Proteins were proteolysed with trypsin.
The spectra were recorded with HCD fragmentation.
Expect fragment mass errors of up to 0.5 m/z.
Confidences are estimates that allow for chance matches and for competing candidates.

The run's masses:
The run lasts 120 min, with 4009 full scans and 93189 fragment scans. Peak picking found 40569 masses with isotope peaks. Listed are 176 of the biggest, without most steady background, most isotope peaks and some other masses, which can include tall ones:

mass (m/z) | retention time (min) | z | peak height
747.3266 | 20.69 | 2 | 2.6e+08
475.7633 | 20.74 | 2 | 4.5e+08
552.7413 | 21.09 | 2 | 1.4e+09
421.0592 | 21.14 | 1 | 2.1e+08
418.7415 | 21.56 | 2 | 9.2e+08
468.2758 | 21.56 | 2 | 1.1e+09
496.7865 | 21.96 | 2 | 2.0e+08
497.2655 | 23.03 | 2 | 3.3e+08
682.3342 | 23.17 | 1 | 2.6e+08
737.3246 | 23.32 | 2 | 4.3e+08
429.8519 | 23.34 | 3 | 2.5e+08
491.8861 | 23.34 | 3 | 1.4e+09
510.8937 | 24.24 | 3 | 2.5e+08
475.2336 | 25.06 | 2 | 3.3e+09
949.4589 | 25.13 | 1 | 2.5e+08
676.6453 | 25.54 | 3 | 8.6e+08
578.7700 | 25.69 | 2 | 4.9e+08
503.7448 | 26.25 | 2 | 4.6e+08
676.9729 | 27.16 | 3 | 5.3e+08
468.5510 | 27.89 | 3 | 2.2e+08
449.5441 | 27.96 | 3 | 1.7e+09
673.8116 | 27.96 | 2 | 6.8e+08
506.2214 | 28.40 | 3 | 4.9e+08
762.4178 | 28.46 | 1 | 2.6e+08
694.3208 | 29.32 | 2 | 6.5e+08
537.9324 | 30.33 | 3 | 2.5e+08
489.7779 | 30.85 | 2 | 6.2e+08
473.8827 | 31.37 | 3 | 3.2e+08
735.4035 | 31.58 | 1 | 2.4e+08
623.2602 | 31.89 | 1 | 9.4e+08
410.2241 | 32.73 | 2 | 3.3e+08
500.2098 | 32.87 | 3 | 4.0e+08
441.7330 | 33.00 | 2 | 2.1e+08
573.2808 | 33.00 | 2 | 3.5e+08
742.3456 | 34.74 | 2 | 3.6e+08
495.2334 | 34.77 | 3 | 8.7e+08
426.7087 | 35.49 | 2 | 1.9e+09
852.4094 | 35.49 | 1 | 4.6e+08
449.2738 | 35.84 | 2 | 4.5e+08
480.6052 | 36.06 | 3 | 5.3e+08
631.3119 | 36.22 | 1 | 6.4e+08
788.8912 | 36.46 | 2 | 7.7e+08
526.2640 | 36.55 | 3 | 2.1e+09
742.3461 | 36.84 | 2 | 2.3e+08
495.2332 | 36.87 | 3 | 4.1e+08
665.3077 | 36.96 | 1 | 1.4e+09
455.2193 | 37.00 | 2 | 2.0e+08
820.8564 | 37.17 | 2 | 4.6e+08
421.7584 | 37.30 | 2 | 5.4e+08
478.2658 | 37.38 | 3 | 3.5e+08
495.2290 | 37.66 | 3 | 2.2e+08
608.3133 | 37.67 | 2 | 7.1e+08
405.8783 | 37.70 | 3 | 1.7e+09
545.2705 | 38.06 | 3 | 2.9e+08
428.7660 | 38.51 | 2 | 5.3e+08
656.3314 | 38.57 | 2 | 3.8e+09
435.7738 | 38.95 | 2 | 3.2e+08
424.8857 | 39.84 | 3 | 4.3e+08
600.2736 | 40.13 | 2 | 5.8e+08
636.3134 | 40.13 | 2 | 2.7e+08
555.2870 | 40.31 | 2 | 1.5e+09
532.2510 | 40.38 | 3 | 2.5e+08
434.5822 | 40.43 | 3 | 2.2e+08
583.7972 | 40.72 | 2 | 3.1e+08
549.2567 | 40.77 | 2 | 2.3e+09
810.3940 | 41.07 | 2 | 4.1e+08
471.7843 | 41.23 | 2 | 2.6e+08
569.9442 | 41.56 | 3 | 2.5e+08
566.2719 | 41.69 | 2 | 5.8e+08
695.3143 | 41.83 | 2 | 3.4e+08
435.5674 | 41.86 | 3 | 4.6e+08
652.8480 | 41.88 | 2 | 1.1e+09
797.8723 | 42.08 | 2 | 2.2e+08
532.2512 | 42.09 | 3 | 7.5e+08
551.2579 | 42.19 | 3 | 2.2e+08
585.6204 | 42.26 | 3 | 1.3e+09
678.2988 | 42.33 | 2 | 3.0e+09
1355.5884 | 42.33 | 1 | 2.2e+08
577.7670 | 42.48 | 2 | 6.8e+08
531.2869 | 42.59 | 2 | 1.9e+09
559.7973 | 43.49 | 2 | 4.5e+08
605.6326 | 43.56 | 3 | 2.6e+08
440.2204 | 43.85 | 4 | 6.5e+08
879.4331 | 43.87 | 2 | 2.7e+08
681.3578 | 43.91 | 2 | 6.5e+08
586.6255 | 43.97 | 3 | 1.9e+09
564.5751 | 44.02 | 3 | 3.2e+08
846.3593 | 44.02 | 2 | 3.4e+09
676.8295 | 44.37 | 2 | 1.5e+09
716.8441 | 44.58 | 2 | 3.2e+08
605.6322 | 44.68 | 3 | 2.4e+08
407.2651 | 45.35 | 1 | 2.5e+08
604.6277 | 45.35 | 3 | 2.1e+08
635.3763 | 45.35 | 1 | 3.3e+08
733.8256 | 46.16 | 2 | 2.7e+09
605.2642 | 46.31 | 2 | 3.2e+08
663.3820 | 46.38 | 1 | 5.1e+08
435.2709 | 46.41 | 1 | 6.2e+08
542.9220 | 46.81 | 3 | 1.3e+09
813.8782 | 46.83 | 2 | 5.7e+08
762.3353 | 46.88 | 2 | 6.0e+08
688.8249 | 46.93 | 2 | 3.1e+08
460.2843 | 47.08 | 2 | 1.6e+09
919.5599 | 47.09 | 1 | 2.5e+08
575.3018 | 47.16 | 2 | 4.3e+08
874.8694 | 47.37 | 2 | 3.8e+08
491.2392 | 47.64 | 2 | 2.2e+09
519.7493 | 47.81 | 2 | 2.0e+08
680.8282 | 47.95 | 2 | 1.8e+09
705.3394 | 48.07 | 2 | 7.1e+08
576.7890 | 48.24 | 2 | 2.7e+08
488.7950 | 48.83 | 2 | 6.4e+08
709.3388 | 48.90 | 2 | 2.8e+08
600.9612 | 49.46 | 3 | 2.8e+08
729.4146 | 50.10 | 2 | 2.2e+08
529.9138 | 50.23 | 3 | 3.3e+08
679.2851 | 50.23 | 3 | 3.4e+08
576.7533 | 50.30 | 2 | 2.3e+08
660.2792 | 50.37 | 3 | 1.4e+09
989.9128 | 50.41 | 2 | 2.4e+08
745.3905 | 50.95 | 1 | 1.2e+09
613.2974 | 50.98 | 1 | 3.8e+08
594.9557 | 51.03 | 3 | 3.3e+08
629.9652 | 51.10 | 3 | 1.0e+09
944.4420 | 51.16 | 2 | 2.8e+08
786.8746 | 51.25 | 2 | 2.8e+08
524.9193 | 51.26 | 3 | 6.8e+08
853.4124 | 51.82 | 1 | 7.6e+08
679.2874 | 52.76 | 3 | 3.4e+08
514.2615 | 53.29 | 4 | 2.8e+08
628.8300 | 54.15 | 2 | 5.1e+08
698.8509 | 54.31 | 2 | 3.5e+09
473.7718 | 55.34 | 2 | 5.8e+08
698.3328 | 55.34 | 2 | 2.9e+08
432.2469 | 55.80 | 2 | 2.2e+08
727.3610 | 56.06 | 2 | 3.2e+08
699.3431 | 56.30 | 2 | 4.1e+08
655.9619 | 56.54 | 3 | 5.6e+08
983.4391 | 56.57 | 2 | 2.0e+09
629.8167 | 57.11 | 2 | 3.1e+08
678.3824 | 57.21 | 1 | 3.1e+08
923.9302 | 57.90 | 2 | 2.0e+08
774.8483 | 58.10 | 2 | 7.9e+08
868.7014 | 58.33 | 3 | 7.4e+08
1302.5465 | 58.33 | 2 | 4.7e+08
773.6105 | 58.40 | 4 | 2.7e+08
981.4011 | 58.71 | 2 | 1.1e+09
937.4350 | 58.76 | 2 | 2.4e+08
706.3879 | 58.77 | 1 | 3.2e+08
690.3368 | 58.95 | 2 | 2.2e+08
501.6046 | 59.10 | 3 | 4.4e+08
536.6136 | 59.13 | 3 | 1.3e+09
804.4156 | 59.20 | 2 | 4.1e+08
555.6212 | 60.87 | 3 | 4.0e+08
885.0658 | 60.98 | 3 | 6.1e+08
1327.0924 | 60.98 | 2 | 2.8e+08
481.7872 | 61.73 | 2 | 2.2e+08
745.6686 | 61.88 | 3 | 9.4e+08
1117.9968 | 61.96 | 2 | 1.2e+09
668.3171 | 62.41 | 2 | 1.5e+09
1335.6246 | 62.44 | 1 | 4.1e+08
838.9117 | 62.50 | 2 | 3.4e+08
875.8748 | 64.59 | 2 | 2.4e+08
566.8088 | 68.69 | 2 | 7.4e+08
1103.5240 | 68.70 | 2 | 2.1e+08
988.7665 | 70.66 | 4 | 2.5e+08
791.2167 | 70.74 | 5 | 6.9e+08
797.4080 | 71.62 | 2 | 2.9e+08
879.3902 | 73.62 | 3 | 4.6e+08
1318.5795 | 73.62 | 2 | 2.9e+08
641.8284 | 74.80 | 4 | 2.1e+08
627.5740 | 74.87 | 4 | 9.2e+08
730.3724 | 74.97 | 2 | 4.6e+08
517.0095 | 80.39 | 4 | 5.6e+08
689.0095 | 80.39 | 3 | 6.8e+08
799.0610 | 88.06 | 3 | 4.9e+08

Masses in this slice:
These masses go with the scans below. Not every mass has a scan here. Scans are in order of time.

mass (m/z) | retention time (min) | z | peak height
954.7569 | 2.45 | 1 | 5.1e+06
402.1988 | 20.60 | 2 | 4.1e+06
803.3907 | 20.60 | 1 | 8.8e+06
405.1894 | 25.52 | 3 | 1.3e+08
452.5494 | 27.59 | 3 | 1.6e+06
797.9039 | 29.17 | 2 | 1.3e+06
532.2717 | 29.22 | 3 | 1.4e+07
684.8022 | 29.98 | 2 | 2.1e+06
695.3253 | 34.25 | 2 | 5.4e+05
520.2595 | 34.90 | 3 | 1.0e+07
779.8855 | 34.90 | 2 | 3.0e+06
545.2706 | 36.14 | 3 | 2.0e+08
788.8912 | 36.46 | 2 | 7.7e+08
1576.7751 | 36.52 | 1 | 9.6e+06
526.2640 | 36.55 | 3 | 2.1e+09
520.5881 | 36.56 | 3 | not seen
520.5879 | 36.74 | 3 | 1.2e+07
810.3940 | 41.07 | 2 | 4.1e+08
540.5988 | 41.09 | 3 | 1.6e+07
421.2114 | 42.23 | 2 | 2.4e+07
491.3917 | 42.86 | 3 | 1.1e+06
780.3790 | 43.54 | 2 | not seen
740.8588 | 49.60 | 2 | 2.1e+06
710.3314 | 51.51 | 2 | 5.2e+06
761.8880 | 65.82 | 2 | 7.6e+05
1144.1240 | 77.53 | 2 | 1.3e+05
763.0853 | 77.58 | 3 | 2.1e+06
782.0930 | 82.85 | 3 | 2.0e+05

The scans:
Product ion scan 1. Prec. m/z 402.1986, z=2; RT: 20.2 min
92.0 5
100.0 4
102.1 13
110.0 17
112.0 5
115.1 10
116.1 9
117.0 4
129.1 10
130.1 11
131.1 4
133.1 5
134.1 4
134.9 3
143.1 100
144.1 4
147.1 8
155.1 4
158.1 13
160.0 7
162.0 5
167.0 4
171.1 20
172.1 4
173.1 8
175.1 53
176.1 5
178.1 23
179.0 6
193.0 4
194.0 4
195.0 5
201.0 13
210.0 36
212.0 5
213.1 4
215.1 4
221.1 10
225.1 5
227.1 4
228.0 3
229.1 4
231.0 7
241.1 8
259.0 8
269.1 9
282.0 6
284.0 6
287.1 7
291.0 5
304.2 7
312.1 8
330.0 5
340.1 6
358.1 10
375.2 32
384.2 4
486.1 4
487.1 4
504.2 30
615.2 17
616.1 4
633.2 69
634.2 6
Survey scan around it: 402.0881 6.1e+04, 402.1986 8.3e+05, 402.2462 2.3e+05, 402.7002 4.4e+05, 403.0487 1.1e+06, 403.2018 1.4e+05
Matches:
1) AVEEAER [0.90]
Marked peaks: 175.1 (y1); 304.2 (y2); 375.2 (y3); 504.2 (y4); 633.2 (y5); 171.1 (b2); 158.1 (y1-NH3); 287.1 (y2-NH3); 358.1 (y3-NH3); 615.2 (y5-H2O); 143.1 (a2); 634.2 (y5 13C)

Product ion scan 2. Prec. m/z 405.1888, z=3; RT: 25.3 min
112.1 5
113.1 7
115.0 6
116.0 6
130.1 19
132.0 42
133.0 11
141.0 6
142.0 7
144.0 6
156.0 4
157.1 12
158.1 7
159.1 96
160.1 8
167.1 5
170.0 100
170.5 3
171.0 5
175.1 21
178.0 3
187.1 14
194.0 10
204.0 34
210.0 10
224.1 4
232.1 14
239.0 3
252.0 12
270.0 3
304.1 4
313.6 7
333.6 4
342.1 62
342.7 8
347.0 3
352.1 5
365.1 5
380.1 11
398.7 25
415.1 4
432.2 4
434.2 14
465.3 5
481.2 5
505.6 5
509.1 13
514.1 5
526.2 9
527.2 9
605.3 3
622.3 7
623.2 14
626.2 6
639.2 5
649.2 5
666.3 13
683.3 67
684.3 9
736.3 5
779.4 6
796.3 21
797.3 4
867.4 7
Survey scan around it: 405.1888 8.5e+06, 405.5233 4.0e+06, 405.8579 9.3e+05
Matches: none found

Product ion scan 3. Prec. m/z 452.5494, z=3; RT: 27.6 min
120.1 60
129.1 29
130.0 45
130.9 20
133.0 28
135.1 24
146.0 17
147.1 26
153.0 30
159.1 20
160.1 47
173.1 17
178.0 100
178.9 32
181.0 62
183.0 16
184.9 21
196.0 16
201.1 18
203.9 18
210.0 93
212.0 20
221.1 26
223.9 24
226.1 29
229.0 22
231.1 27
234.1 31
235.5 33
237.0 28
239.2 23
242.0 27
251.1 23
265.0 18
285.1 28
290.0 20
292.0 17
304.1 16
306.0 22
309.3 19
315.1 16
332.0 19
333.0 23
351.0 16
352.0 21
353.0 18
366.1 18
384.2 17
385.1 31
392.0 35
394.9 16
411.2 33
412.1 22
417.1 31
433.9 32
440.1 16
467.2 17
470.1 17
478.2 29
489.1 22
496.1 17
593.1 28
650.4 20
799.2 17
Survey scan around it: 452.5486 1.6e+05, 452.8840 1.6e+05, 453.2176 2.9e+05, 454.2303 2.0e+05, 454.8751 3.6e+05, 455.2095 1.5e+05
Matches: not identified

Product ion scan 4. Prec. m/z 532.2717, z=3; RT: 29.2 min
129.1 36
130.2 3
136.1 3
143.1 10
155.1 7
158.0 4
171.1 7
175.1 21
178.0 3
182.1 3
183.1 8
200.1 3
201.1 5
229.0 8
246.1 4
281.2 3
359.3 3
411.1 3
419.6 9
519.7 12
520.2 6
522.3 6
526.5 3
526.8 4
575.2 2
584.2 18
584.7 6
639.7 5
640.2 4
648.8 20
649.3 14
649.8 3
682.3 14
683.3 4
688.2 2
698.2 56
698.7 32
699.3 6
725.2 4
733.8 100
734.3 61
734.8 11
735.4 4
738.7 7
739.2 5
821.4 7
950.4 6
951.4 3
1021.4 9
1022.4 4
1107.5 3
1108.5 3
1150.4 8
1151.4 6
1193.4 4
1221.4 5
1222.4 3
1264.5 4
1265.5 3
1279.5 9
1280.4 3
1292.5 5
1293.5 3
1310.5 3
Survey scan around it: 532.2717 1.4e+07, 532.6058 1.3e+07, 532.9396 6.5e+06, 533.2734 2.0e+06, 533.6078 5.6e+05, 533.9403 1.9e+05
Matches:
1) KAVEEAERC(cam)YLAR [0.99]
Marked peaks: 175.1 (y1); 246.1 (y2); 359.3 (y3); 522.3 (y4); 682.3 (y5); 419.6 (y6 2+); 519.7 (y8 2+); 584.2 (y9 2+); 648.8 (y10 2+); 698.2 (y11 2+); 733.8 (y12 2+); 200.1 (b2); 158.0 (y1-NH3); 229.0 (y2-NH3); 1021.4 (y8-NH3); 1279.5 (y10-NH3); 182.1 (b2-H2O); 183.1 (b2-NH3); 281.2 (b3-H2O); 136.1 (immonium Y); 683.3 (y5 13C); 1022.4 (y8-NH3 13C); 1280.4 (y10-NH3 13C)

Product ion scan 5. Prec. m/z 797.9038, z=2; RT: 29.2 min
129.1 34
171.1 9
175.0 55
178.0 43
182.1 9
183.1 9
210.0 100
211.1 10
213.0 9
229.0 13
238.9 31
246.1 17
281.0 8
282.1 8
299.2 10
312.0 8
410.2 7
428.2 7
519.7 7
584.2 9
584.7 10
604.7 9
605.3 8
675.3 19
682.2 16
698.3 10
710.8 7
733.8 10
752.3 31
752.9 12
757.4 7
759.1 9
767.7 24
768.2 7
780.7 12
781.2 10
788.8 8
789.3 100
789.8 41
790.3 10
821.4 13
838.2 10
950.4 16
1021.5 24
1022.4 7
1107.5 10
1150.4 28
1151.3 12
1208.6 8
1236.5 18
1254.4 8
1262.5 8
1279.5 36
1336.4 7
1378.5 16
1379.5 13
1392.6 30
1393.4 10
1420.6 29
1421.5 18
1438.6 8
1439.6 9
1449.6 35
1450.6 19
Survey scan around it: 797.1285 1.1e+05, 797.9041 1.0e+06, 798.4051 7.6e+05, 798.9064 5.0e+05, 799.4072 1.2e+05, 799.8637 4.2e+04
The same neutral mass as scan 4, at another charge and at about the same time. The peaks in common include that scan's y1, y2, y5, y8 2+, y9 2+, y11 2+ and y12 2+.
Matches:
1) KAVEEAERC(cam)YLAR [0.99]
Marked peaks: 175.0 (y1); 246.1 (y2); 682.2 (y5); 838.2 (y6); 519.7 (y8 2+); 584.7 (y9 2+); 698.3 (y11 2+); 733.8 (y12 2+); 299.2 (b3); 428.2 (b4); 757.4 (b7); 1236.5 (b10); 675.3 (b11 2+); 1420.6 (b12); 710.8 (b12 2+); 229.0 (y2-NH3); 821.4 (y6-NH3); 950.4 (y7-NH3); 1021.5 (y8-NH3); 1150.4 (y9-NH3); 1279.5 (y10-NH3); 1378.5 (y11-NH3); 1449.6 (y12-NH3); 182.1 (b2-H2O); 183.1 (b2-NH3); 410.2 (b4-H2O); 1208.6 (a10); 1392.6 (a12); 789.3 (precursor-H2O 2+); 789.8 (precursor-NH3 2+); 1022.4 (y8-NH3 13C); 1151.3 (y9-NH3 13C); 1379.5 (y11-NH3 13C); 1421.5 (b12 13C); 1450.6 (y12-NH3 13C)

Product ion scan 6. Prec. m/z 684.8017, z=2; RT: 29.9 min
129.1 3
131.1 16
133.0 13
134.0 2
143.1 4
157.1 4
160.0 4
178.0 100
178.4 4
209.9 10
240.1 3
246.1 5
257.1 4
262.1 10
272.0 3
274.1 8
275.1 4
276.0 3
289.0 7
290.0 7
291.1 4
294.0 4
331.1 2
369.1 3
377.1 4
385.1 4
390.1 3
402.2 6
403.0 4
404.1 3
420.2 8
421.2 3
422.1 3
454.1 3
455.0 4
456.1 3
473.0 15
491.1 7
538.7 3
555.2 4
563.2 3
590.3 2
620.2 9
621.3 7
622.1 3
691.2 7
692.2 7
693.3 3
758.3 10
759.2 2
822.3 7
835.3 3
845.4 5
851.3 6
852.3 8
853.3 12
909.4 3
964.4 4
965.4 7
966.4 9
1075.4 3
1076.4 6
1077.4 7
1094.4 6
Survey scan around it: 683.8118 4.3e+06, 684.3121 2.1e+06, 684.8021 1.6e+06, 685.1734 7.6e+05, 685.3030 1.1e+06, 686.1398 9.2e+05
Matches:
1) GLC(cam)ESPAVTC(cam)M(ox)K [0.90]
Marked peaks: 294.0 (y2); 454.1 (y3); 555.2 (y4); 822.3 (y7); 909.4 (y8); 331.1 (b3); 1075.4 (b10); 129.1 (y1-H2O); 143.1 (a2)

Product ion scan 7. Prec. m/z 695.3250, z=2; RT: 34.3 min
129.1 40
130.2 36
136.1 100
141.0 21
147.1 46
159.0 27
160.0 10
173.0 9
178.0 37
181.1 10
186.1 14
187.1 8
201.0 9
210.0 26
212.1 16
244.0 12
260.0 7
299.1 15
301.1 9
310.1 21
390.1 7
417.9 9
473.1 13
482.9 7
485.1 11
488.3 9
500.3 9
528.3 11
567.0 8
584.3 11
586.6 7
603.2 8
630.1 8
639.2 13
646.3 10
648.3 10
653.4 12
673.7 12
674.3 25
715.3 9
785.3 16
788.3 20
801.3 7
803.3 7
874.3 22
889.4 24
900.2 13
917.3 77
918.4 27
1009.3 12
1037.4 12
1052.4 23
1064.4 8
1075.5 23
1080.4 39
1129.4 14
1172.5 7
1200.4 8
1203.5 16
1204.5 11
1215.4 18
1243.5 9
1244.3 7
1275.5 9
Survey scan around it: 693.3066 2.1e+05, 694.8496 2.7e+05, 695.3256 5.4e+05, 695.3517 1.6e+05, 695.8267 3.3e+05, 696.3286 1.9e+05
Matches:
1) (carb)-AEAGRPYEYYK [0.80]
Marked peaks: 147.1 (y1); 310.1 (y2); 473.1 (y3); 1075.5 (y8); 1275.5 (y10); 244.0 (b2); 528.3 (b5); 788.3 (b7); 917.3 (b8); 1080.4 (b9); 1243.5 (b10); 129.1 (y1-H2O); 584.3 (y4-H2O); 889.4 (a8); 136.1 (immonium Y); 918.4 (b8 13C); 1244.3 (b10 13C)

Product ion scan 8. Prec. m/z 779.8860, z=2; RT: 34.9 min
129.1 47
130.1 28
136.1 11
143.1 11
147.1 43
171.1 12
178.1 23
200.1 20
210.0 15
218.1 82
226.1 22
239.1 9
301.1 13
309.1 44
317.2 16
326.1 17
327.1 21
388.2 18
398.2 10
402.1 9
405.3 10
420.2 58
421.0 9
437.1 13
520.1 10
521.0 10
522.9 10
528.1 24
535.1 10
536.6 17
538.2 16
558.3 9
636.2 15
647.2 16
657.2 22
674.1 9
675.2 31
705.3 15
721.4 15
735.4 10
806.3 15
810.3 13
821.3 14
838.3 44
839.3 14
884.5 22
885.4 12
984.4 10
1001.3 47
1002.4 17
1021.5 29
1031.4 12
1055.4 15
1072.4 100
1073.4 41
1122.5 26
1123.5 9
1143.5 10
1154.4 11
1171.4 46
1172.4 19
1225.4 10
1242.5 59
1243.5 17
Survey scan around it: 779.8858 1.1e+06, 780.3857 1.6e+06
Matches:
1) D(-h2o)NPQTHYYAVAVAK [0.85]
Marked peaks: 147.1 (y1); 218.1 (y2); 317.2 (y3); 388.2 (y4); 558.3 (y6); 721.4 (y7); 884.5 (y8); 1021.5 (y9); 1122.5 (y10); 309.1 (b3); 437.1 (b4); 538.2 (b5); 675.2 (b6); 838.3 (b7); 1001.3 (b8); 1072.4 (b9); 1171.4 (b10); 1242.5 (b11); 129.1 (y1-H2O); 200.1 (y2-H2O); 520.1 (b5-H2O); 657.2 (b6-H2O); 821.3 (b7-NH3); 984.4 (b8-NH3); 1055.4 (b9-NH3); 1154.4 (b10-NH3); 1225.4 (b11-NH3); 647.2 (a6); 810.3 (a7); 420.2 (b4-NH3 or b7 2+); 136.1 (immonium Y); 839.3 (b7 13C); 885.4 (y8 13C); 1002.4 (b8 13C); 1073.4 (b9 13C); 1123.5 (y10 13C); 1172.4 (b10 13C); 1243.5 (b11 13C)

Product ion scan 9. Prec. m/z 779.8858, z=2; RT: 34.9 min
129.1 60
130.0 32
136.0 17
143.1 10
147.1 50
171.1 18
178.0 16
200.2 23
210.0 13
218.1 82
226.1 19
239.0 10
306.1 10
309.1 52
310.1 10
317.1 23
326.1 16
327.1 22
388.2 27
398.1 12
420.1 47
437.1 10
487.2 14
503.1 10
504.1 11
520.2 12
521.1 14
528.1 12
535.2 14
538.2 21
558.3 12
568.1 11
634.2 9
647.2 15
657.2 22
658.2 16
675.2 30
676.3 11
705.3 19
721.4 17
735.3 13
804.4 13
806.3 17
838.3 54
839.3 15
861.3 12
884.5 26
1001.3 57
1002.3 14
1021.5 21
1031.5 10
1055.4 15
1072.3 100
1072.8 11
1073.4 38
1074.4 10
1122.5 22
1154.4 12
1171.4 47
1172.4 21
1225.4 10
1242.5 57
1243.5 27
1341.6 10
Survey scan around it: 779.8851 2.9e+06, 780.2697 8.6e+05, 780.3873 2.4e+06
Same precursor as scan 8 and at about the same time. Recurring here: that scan's y2, y3, y4, y6, y7, y8, y9 and y10.
Matches:
1) D(-h2o)NPQTHYYAVAVAK [0.60]
2) DNPQT(-h2o)HYYAVAVAK [0.10]
Marked peaks, assuming the first: 147.1 (y1); 218.1 (y2); 317.1 (y3); 388.2 (y4); 487.2 (y5); 558.3 (y6); 721.4 (y7); 884.5 (y8); 1021.5 (y9); 1122.5 (y10); 309.1 (b3); 437.1 (b4); 538.2 (b5); 675.2 (b6); 838.3 (b7); 1001.3 (b8); 1072.3 (b9); 1171.4 (b10); 1242.5 (b11); 1341.6 (b12); 129.1 (y1-H2O); 200.2 (y2-H2O); 420.1 (b4-NH3); 520.2 (b5-H2O); 521.1 (b5-NH3); 657.2 (b6-H2O); 1055.4 (b9-NH3); 1154.4 (b10-NH3); 1225.4 (b11-NH3); 647.2 (a6); 136.0 (immonium Y); 676.3 (b6 13C); 839.3 (b7 13C); 1002.3 (b8 13C); 1172.4 (b10 13C); 1243.5 (b11 13C)

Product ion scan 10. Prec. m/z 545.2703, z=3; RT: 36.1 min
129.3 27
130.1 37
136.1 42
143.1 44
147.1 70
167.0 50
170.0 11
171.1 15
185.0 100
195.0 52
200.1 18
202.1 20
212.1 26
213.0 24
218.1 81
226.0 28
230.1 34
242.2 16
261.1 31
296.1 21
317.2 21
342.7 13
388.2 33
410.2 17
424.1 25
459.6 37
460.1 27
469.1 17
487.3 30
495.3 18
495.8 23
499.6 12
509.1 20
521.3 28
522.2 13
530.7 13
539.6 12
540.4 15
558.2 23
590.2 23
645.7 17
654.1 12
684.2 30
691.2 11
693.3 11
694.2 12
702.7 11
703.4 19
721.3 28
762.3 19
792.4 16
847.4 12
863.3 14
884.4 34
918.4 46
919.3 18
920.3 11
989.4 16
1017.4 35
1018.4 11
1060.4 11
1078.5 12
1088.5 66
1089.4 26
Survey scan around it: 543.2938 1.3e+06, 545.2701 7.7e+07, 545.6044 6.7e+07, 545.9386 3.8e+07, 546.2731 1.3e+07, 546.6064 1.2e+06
Relative to scan 8, the neutral mass is about 75.03 Da heavier. Shared peaks include scan 8's y1, y2, y3, y4, y6, y7 and y8.
Matches:
1) DNPQTH(cam)YYAVAVAK [0.75]
Marked peaks: 147.1 (y1); 218.1 (y2); 317.2 (y3); 388.2 (y4); 487.3 (y5); 558.2 (y6); 721.3 (y7); 884.4 (y8); 1078.5 (y9); 590.2 (y10 2+); 703.4 (y12 2+); 230.1 (b2); 130.1 (y1-NH3); 212.1 (b2-H2O); 202.1 (a2); 136.1 (immonium Y)

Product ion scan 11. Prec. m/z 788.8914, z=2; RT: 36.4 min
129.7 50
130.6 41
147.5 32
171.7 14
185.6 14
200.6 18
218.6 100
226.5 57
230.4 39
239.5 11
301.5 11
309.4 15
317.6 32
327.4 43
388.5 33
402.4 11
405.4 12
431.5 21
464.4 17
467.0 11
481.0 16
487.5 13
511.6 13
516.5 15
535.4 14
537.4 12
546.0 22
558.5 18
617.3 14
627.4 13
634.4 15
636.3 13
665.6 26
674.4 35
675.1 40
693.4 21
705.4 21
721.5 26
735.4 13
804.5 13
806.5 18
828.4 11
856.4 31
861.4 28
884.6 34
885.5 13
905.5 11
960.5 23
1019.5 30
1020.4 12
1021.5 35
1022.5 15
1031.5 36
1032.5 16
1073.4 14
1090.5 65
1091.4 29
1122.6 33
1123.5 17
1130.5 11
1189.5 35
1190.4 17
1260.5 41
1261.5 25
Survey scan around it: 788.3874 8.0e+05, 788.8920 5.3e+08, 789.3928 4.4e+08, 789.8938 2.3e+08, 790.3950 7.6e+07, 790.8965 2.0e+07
Against scan 8, the neutral mass is about 18.01 Da heavier. The peaks in common include scan 8's y3, y4, y6, y7, y8, y9 and y10. Shifted by that mass: that scan's b3 to 327.4, b6 to 693.4, b7 to 856.4, b8 to 1019.5, b9 to 1090.5.
Matches:
1) DNPQTHYYAVAVAK [0.99]
Marked peaks: 317.6 (y3); 388.5 (y4); 487.5 (y5); 558.5 (y6); 721.5 (y7); 884.6 (y8); 1021.5 (y9); 511.6 (y9 2+); 1122.6 (y10); 674.4 (y12 2+); 327.4 (b3); 693.4 (b6); 856.4 (b7); 1019.5 (b8); 1090.5 (b9); 546.0 (b9 2+); 1189.5 (b10); 1260.5 (b11); 1073.4 (b9-NH3); 885.5 (y8 13C); 1020.4 (b8 13C); 1022.5 (y9 13C); 1091.4 (b9 13C); 1123.5 (y10 13C); 1190.4 (b10 13C); 1261.5 (b11 13C)

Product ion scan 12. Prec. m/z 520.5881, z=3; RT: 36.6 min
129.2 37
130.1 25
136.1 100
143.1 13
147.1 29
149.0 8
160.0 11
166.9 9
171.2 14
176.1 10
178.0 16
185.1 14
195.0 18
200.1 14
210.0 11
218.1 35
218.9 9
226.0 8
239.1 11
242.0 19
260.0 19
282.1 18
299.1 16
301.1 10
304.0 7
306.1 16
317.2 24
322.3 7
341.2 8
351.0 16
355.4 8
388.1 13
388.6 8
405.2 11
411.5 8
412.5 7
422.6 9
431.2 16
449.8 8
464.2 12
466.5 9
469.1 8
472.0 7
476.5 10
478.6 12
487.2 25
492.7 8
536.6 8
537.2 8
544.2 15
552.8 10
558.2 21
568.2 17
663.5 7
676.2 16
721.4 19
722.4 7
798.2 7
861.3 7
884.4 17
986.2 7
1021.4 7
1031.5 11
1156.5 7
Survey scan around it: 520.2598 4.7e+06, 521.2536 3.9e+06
Matches:
1) DN(-nh3)PQTHYYAVAVAK [0.50]
2) DNPQ(-nh3)THYYAVAVAK [0.25]
Marked peaks, assuming the first: 147.1 (y1); 218.1 (y2); 317.2 (y3); 388.1 (y4); 487.2 (y5); 558.2 (y6); 721.4 (y7); 884.4 (y8); 1021.4 (y9); 341.2 (y9 3+); 676.2 (b6); 537.2 (b9 2+); 129.2 (y1-H2O); 200.1 (y2-H2O); 299.1 (y3-H2O); 552.8 (y10-H2O 2+); 195.0 (b2-H2O); 492.7 (b8-H2O 2+); 185.1 (a2); 282.1 (a3); 136.1 (immonium Y); 722.4 (y7 13C)

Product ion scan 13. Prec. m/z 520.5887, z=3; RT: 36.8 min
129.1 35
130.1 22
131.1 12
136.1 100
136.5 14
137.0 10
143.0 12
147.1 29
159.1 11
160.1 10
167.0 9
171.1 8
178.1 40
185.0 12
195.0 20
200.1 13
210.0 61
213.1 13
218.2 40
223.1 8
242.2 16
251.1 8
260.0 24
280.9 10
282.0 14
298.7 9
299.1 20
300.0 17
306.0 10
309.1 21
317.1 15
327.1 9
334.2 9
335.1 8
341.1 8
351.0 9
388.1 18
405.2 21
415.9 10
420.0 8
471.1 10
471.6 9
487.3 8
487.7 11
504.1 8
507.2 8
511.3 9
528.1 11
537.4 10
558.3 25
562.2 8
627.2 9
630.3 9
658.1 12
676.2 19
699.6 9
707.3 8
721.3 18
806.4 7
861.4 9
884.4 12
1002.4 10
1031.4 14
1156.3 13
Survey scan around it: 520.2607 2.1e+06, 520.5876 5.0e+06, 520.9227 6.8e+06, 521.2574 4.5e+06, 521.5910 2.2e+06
Matches:
1) DNPQ(-nh3)THYYAVAVAK [0.50]
2) DN(-nh3)PQTHYYAVAVAK [0.25]
Marked peaks, assuming the first: 147.1 (y1); 218.2 (y2); 317.1 (y3); 159.1 (y3 2+); 388.1 (y4); 487.3 (y5); 558.3 (y6); 721.3 (y7); 884.4 (y8); 511.3 (y9 2+); 341.1 (y9 3+); 562.2 (y10 2+); 327.1 (b3); 676.2 (b6); 1002.4 (b8); 537.4 (b9 2+); 707.3 (b13 2+); 129.1 (y1-H2O); 200.1 (y2-H2O); 309.1 (b3-H2O); 658.1 (b6-H2O); 528.1 (b9-H2O 2+); 299.1 (a3); 136.1 (immonium Y)

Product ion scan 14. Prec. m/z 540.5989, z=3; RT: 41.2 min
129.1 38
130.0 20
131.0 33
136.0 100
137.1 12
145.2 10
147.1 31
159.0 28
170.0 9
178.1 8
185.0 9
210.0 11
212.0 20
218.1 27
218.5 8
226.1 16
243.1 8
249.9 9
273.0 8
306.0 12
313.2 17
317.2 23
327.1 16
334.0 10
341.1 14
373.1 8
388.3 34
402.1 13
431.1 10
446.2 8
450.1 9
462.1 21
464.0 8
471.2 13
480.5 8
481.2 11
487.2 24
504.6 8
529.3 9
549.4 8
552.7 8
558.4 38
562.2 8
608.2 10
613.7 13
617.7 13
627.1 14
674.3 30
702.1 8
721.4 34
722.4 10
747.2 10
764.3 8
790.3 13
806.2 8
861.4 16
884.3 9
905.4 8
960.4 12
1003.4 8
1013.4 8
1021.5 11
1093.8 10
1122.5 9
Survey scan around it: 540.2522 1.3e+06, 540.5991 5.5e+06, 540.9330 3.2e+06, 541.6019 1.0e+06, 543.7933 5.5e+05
Against scan 11, this peptide measures about 43.01 Da heavier. The peaks in common include scan 11's y3, y4, y5, y6, y7, y9, y10 and y12 2+.
Matches:
1) (carb)-DNPQTHYYAVAVAK [0.85]
Marked peaks: 147.1 (y1); 218.1 (y2); 317.2 (y3); 388.3 (y4); 487.2 (y5); 558.4 (y6); 721.4 (y7); 1021.5 (y9); 1122.5 (y10); 562.2 (y10 2+); 674.3 (y12 2+); 159.0 (b1); 273.0 (b2); 702.1 (b12 2+); 129.1 (y1-H2O); 552.7 (y10-H2O 2+); 131.0 (a1); 450.1 (b7 2+ or y12 3+); 136.0 (immonium Y); 722.4 (y7 13C)

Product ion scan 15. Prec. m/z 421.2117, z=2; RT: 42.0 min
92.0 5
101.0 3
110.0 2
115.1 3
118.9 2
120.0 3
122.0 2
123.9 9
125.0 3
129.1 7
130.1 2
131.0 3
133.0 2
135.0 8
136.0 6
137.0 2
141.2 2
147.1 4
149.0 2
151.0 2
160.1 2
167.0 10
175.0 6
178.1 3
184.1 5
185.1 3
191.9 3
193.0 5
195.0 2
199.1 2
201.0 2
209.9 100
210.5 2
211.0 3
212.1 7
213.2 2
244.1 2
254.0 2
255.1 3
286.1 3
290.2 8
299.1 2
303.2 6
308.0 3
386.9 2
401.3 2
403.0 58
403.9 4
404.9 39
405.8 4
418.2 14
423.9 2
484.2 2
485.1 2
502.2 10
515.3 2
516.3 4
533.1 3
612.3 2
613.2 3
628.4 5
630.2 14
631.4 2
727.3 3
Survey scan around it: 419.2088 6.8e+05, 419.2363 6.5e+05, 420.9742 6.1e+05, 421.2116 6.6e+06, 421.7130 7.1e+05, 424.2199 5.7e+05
Matches:
1) PNPDDRK [0.90]
Marked peaks: 147.1 (y1); 303.2 (y2); 418.2 (y3); 630.2 (y5); 212.1 (b2); 129.1 (y1-H2O); 401.3 (y3-NH3); 516.3 (y4-NH3); 727.3 (y6-NH3); 184.1 (a2)

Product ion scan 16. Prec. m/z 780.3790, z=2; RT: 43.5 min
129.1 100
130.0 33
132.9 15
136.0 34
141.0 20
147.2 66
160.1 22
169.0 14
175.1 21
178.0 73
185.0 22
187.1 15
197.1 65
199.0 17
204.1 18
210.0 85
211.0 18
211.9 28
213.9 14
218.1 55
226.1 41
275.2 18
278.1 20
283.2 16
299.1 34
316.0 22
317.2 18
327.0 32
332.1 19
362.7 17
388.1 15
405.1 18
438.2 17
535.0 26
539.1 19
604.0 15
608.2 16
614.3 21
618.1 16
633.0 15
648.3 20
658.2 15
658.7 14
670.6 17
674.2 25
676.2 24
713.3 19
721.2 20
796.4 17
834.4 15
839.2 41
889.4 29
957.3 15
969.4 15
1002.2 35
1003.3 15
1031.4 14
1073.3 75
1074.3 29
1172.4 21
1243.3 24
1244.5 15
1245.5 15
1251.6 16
Matches:
1) DN(-nh3)PQTHYYAVAVAK [0.45]
2) DNPQ(-nh3)THYYAVAVAK [0.30]
Marked peaks, assuming the first: 147.2 (y1); 218.1 (y2); 388.1 (y4); 721.2 (y7); 674.2 (y12 2+); 438.2 (b4); 539.1 (b5); 676.2 (b6); 839.2 (b7); 1002.2 (b8); 1073.3 (b9); 1172.4 (b10); 1243.3 (b11); 129.1 (y1-H2O); 299.1 (y3-H2O); 658.2 (b6-H2O); 185.0 (a2); 136.0 (immonium Y); 1003.3 (b8 13C); 1074.3 (b9 13C); 1244.5 (b11 13C)

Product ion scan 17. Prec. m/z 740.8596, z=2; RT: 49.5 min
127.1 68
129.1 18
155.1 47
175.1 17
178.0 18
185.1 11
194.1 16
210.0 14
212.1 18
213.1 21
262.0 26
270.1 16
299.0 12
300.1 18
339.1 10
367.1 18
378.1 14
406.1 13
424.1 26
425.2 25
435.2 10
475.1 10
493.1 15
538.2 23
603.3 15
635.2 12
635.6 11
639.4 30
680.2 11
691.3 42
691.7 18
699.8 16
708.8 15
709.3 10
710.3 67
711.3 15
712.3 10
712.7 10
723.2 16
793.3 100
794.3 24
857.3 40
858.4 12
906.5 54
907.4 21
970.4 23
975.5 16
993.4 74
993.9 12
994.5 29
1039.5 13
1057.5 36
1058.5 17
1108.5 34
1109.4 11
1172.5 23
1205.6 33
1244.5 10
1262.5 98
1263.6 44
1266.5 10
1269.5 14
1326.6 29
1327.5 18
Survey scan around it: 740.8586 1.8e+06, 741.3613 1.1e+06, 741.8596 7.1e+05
Matches:
1) GPGPDSLM(ox)ATLYSR [0.99]
Marked peaks: 175.1 (y1); 262.0 (y2); 425.2 (y3); 538.2 (y4); 639.4 (y5); 710.3 (y6); 857.3 (y7); 970.4 (y8); 1057.5 (y9); 1172.5 (y10); 1269.5 (y11); 635.2 (y11 2+); 1326.6 (y12); 155.1 (b2); 212.1 (b3); 424.1 (b5); 194.1 (b3-H2O); 406.1 (b5-H2O); 493.1 (b6-H2O); 127.1 (a2); 711.3 (y6 13C); 858.4 (y7 13C); 1058.5 (y9 13C); 1327.5 (y12 13C)

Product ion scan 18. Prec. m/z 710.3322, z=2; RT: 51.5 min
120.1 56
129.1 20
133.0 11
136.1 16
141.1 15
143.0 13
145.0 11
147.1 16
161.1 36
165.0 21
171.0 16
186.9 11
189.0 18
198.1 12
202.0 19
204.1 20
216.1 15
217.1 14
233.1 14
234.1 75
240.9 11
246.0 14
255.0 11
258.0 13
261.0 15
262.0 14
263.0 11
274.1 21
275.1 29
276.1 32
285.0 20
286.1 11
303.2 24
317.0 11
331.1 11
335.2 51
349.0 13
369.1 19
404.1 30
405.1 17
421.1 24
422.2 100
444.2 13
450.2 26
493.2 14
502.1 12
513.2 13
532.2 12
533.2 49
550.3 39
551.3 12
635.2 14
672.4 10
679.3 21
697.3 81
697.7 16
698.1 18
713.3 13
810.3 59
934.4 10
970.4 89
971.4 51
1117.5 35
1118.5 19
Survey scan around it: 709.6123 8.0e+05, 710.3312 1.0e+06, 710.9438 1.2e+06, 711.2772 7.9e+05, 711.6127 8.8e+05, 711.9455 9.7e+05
Matches:
1) TSNFC(cam)LFQSTSK [0.99]
Marked peaks: 147.1 (y1); 234.1 (y2); 335.2 (y3); 422.2 (y4); 550.3 (y5); 697.3 (y6); 810.3 (y7); 970.4 (y8); 1117.5 (y9); 189.0 (b2); 303.2 (b3); 450.2 (b4); 129.1 (y1-H2O); 216.1 (y2-H2O); 404.1 (y4-H2O); 532.2 (y5-H2O); 533.2 (y5-NH3); 679.3 (y6-H2O); 171.0 (b2-H2O); 285.0 (b3-H2O); 161.1 (a2); 275.1 (a3); 120.1 (immonium F); 551.3 (y5 13C); 971.4 (y8 13C); 1118.5 (y9 13C)

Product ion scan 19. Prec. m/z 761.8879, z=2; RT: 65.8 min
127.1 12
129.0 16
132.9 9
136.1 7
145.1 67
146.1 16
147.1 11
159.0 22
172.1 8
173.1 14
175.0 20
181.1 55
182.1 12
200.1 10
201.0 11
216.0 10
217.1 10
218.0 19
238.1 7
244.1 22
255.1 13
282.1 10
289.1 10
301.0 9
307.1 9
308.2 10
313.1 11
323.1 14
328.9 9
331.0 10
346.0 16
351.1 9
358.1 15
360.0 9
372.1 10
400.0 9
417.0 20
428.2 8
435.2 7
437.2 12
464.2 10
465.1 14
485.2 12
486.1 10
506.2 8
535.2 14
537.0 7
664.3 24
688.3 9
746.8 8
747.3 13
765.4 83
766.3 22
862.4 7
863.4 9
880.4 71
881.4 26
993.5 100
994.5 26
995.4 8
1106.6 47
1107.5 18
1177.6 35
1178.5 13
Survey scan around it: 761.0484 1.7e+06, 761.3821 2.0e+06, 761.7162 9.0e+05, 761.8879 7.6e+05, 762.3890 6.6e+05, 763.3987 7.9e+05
Matches:
1) GC(cam)QALLDTGTAFLR [0.99]
Marked peaks: 175.0 (y1); 435.2 (y3); 506.2 (y4); 664.3 (y6); 765.4 (y7); 880.4 (y8); 993.5 (y9); 1106.6 (y10); 1177.6 (y11); 218.0 (b2); 346.0 (b3); 417.0 (b4); 862.4 (y8-H2O); 863.4 (y8-NH3); 200.1 (b2-H2O); 400.0 (b4-NH3); 766.3 (y7 13C); 881.4 (y8 13C); 994.5 (y9 13C); 1107.5 (y10 13C); 1178.5 (y11 13C)

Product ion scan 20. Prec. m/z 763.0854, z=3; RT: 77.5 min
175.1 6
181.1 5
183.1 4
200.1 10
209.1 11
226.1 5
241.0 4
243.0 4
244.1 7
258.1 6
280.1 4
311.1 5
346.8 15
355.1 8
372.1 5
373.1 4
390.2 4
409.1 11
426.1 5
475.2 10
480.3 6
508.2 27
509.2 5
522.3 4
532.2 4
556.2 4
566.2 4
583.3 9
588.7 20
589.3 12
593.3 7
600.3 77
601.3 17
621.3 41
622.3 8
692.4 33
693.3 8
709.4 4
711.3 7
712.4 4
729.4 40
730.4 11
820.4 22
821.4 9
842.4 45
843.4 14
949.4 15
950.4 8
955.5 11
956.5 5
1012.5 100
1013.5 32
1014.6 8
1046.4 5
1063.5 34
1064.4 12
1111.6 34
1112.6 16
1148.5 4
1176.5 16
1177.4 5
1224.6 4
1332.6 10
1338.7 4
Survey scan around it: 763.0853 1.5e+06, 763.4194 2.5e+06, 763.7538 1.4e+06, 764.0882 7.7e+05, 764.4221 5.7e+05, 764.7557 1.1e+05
Matches:
1) HAAEVLAQENLVGLLEPINTR [0.99]
Marked peaks: 175.1 (y1); 390.2 (y3); 600.3 (y5); 729.4 (y6); 842.4 (y7); 955.5 (y8); 1012.5 (y9); 1111.6 (y10); 556.2 (y10 2+); 1224.6 (y11); 1338.7 (y12); 209.1 (b2); 280.1 (b3); 409.1 (b4); 508.2 (b5); 621.3 (b6); 311.1 (b6 2+); 692.4 (b7); 346.8 (b7 2+); 820.4 (b8); 949.4 (b9); 475.2 (b9 2+); 1063.5 (b10); 532.2 (b10 2+); 1176.5 (b11); 588.7 (b11 2+); 1332.6 (b13); 258.1 (y2-H2O); 372.1 (y3-H2O); 583.3 (y5-NH3); 711.3 (y6-H2O); 1046.4 (b10-NH3); 181.1 (a2); 480.3 (a5); 593.3 (a6); 509.2 (b5 13C); 601.3 (y5 13C); 622.3 (b6 13C); 693.3 (b7 13C); 730.4 (y6 13C); 821.4 (b8 13C); 843.4 (y7 13C); 950.4 (b9 13C); 956.5 (y8 13C); 1013.5 (y9 13C); 1064.4 (b10 13C); 1112.6 (y10 13C); 1177.4 (b11 13C)

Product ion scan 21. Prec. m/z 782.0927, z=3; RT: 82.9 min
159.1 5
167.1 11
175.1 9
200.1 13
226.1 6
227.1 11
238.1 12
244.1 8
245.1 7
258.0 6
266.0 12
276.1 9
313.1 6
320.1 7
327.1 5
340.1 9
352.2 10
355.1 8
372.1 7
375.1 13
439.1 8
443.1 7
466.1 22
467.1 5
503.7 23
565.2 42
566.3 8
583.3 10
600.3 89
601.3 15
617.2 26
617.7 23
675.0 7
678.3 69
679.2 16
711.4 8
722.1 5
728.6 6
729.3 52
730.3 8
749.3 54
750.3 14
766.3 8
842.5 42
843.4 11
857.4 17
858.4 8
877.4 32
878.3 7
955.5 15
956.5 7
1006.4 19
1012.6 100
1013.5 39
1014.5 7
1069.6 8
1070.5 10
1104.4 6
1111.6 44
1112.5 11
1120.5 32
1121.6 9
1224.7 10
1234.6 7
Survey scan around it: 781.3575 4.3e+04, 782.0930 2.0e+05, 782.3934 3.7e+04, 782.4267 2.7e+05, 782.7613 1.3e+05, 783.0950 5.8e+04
Against scan 20, the neutral mass is about 57.02 Da heavier. Recurring here: that scan's y1, y5, y6, y7, y8, y9, y10 and y11. Moved by the same mass: scan 20's b2 to 266.0, b4 to 466.1, b5 to 565.2, b6 to 678.3, b7 to 749.3.
Matches:
1) H(cam)AAEVLAQENLVGLLEPINTR [0.65]
2) (cam)-HAAEVLAQENLVGLLEPINTR [0.10]
Marked peaks, assuming the first: 175.1 (y1); 276.1 (y2); 600.3 (y5); 729.3 (y6); 842.5 (y7); 955.5 (y8); 1012.6 (y9); 1111.6 (y10); 1224.7 (y11); 266.0 (b2); 466.1 (b4); 565.2 (b5); 678.3 (b6); 749.3 (b7); 375.1 (b7 2+); 877.4 (b8); 439.1 (b8 2+); 1006.4 (b9); 503.7 (b9 2+); 1120.5 (b10); 617.2 (b11 2+); 258.0 (y2-H2O); 372.1 (y3-H2O); 583.3 (y5-NH3); 711.4 (y6-H2O); 167.1 (a1); 238.1 (a2); 467.1 (b4 13C); 566.3 (b5 13C); 601.3 (y5 13C); 679.2 (b6 13C); 730.3 (y6 13C); 750.3 (b7 13C); 843.4 (y7 13C); 878.3 (b8 13C); 956.5 (y8 13C); 1013.5 (y9 13C); 1112.5 (y10 13C); 1121.6 (b10 13C)

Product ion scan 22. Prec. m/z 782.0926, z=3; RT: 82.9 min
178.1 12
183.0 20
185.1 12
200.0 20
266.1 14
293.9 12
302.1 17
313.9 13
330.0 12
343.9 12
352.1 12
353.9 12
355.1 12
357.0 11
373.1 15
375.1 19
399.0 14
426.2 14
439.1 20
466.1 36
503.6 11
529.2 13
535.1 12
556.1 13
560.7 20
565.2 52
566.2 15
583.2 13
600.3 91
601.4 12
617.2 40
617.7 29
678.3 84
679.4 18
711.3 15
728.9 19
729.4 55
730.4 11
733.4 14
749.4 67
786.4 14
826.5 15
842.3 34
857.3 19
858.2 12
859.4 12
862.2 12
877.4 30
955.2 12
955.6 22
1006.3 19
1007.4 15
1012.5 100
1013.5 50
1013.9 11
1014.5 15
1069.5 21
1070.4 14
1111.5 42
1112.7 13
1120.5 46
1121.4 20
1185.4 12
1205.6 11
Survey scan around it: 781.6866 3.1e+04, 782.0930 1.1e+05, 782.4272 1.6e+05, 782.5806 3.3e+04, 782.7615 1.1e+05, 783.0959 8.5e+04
Relative to scan 20, the neutral mass is about 57.02 Da heavier. Shared peaks include scan 20's y5, y6, y7, y8, y9, y10 and y10 2+. Shifted by that mass: scan 20's b2 to 266.1, b4 to 466.1, b5 to 565.2, b6 to 678.3, b7 to 749.4.
Matches:
1) H(cam)AAEVLAQENLVGLLEPINTR [0.60]
2) (cam)-HAAEVLAQENLVGLLEPINTR [0.10]
Marked peaks, assuming the first: 600.3 (y5); 729.4 (y6); 842.3 (y7); 955.6 (y8); 1012.5 (y9); 1111.5 (y10); 556.1 (y10 2+); 266.1 (b2); 466.1 (b4); 565.2 (b5); 678.3 (b6); 749.4 (b7); 375.1 (b7 2+); 877.4 (b8); 439.1 (b8 2+); 1006.3 (b9); 503.6 (b9 2+); 1120.5 (b10); 560.7 (b10 2+); 617.2 (b11 2+); 373.1 (y3-NH3); 711.3 (y6-H2O); 566.2 (b5 13C); 601.4 (y5 13C); 679.4 (b6 13C); 730.4 (y6 13C); 1007.4 (b9 13C); 1013.5 (y9 13C); 1112.7 (y10 13C); 1121.4 (b10 13C)

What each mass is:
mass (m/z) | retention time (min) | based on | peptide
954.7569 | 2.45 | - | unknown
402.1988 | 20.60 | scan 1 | AVEEAER
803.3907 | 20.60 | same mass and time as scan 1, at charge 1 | AVEEAER
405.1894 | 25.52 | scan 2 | unknown
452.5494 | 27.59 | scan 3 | unknown
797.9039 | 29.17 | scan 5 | KAVEEAERC(cam)YLAR
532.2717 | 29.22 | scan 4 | KAVEEAERC(cam)YLAR
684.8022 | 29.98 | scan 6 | GLC(cam)ESPAVTC(cam)M(ox)K
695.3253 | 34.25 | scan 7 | (carb)-AEAGRPYEYYK (uncertain)
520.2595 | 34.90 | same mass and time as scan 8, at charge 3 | D(-h2o)NPQTHYYAVAVAK
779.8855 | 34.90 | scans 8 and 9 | D(-h2o)NPQTHYYAVAVAK
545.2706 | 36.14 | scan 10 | DNPQTH(cam)YYAVAVAK (uncertain)
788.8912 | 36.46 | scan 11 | DNPQTHYYAVAVAK
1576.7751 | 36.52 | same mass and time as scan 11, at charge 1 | DNPQTHYYAVAVAK
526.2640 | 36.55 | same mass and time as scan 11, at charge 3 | DNPQTHYYAVAVAK
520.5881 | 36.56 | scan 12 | DN(-nh3)PQTHYYAVAVAK (only a guess)
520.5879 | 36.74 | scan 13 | DNPQ(-nh3)THYYAVAVAK (only a guess)
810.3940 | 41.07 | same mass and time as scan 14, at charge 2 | (carb)-DNPQTHYYAVAVAK
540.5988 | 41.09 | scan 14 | (carb)-DNPQTHYYAVAVAK
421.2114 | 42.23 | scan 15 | PNPDDRK
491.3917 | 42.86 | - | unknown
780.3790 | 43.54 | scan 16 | DN(-nh3)PQTHYYAVAVAK (only a guess)
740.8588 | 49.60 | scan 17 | GPGPDSLM(ox)ATLYSR
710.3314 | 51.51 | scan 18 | TSNFC(cam)LFQSTSK
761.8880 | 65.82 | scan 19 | GC(cam)QALLDTGTAFLR
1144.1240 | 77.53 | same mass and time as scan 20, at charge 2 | HAAEVLAQENLVGLLEPINTR
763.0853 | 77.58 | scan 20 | HAAEVLAQENLVGLLEPINTR
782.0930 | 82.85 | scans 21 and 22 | H(cam)AAEVLAQENLVGLLEPINTR (uncertain)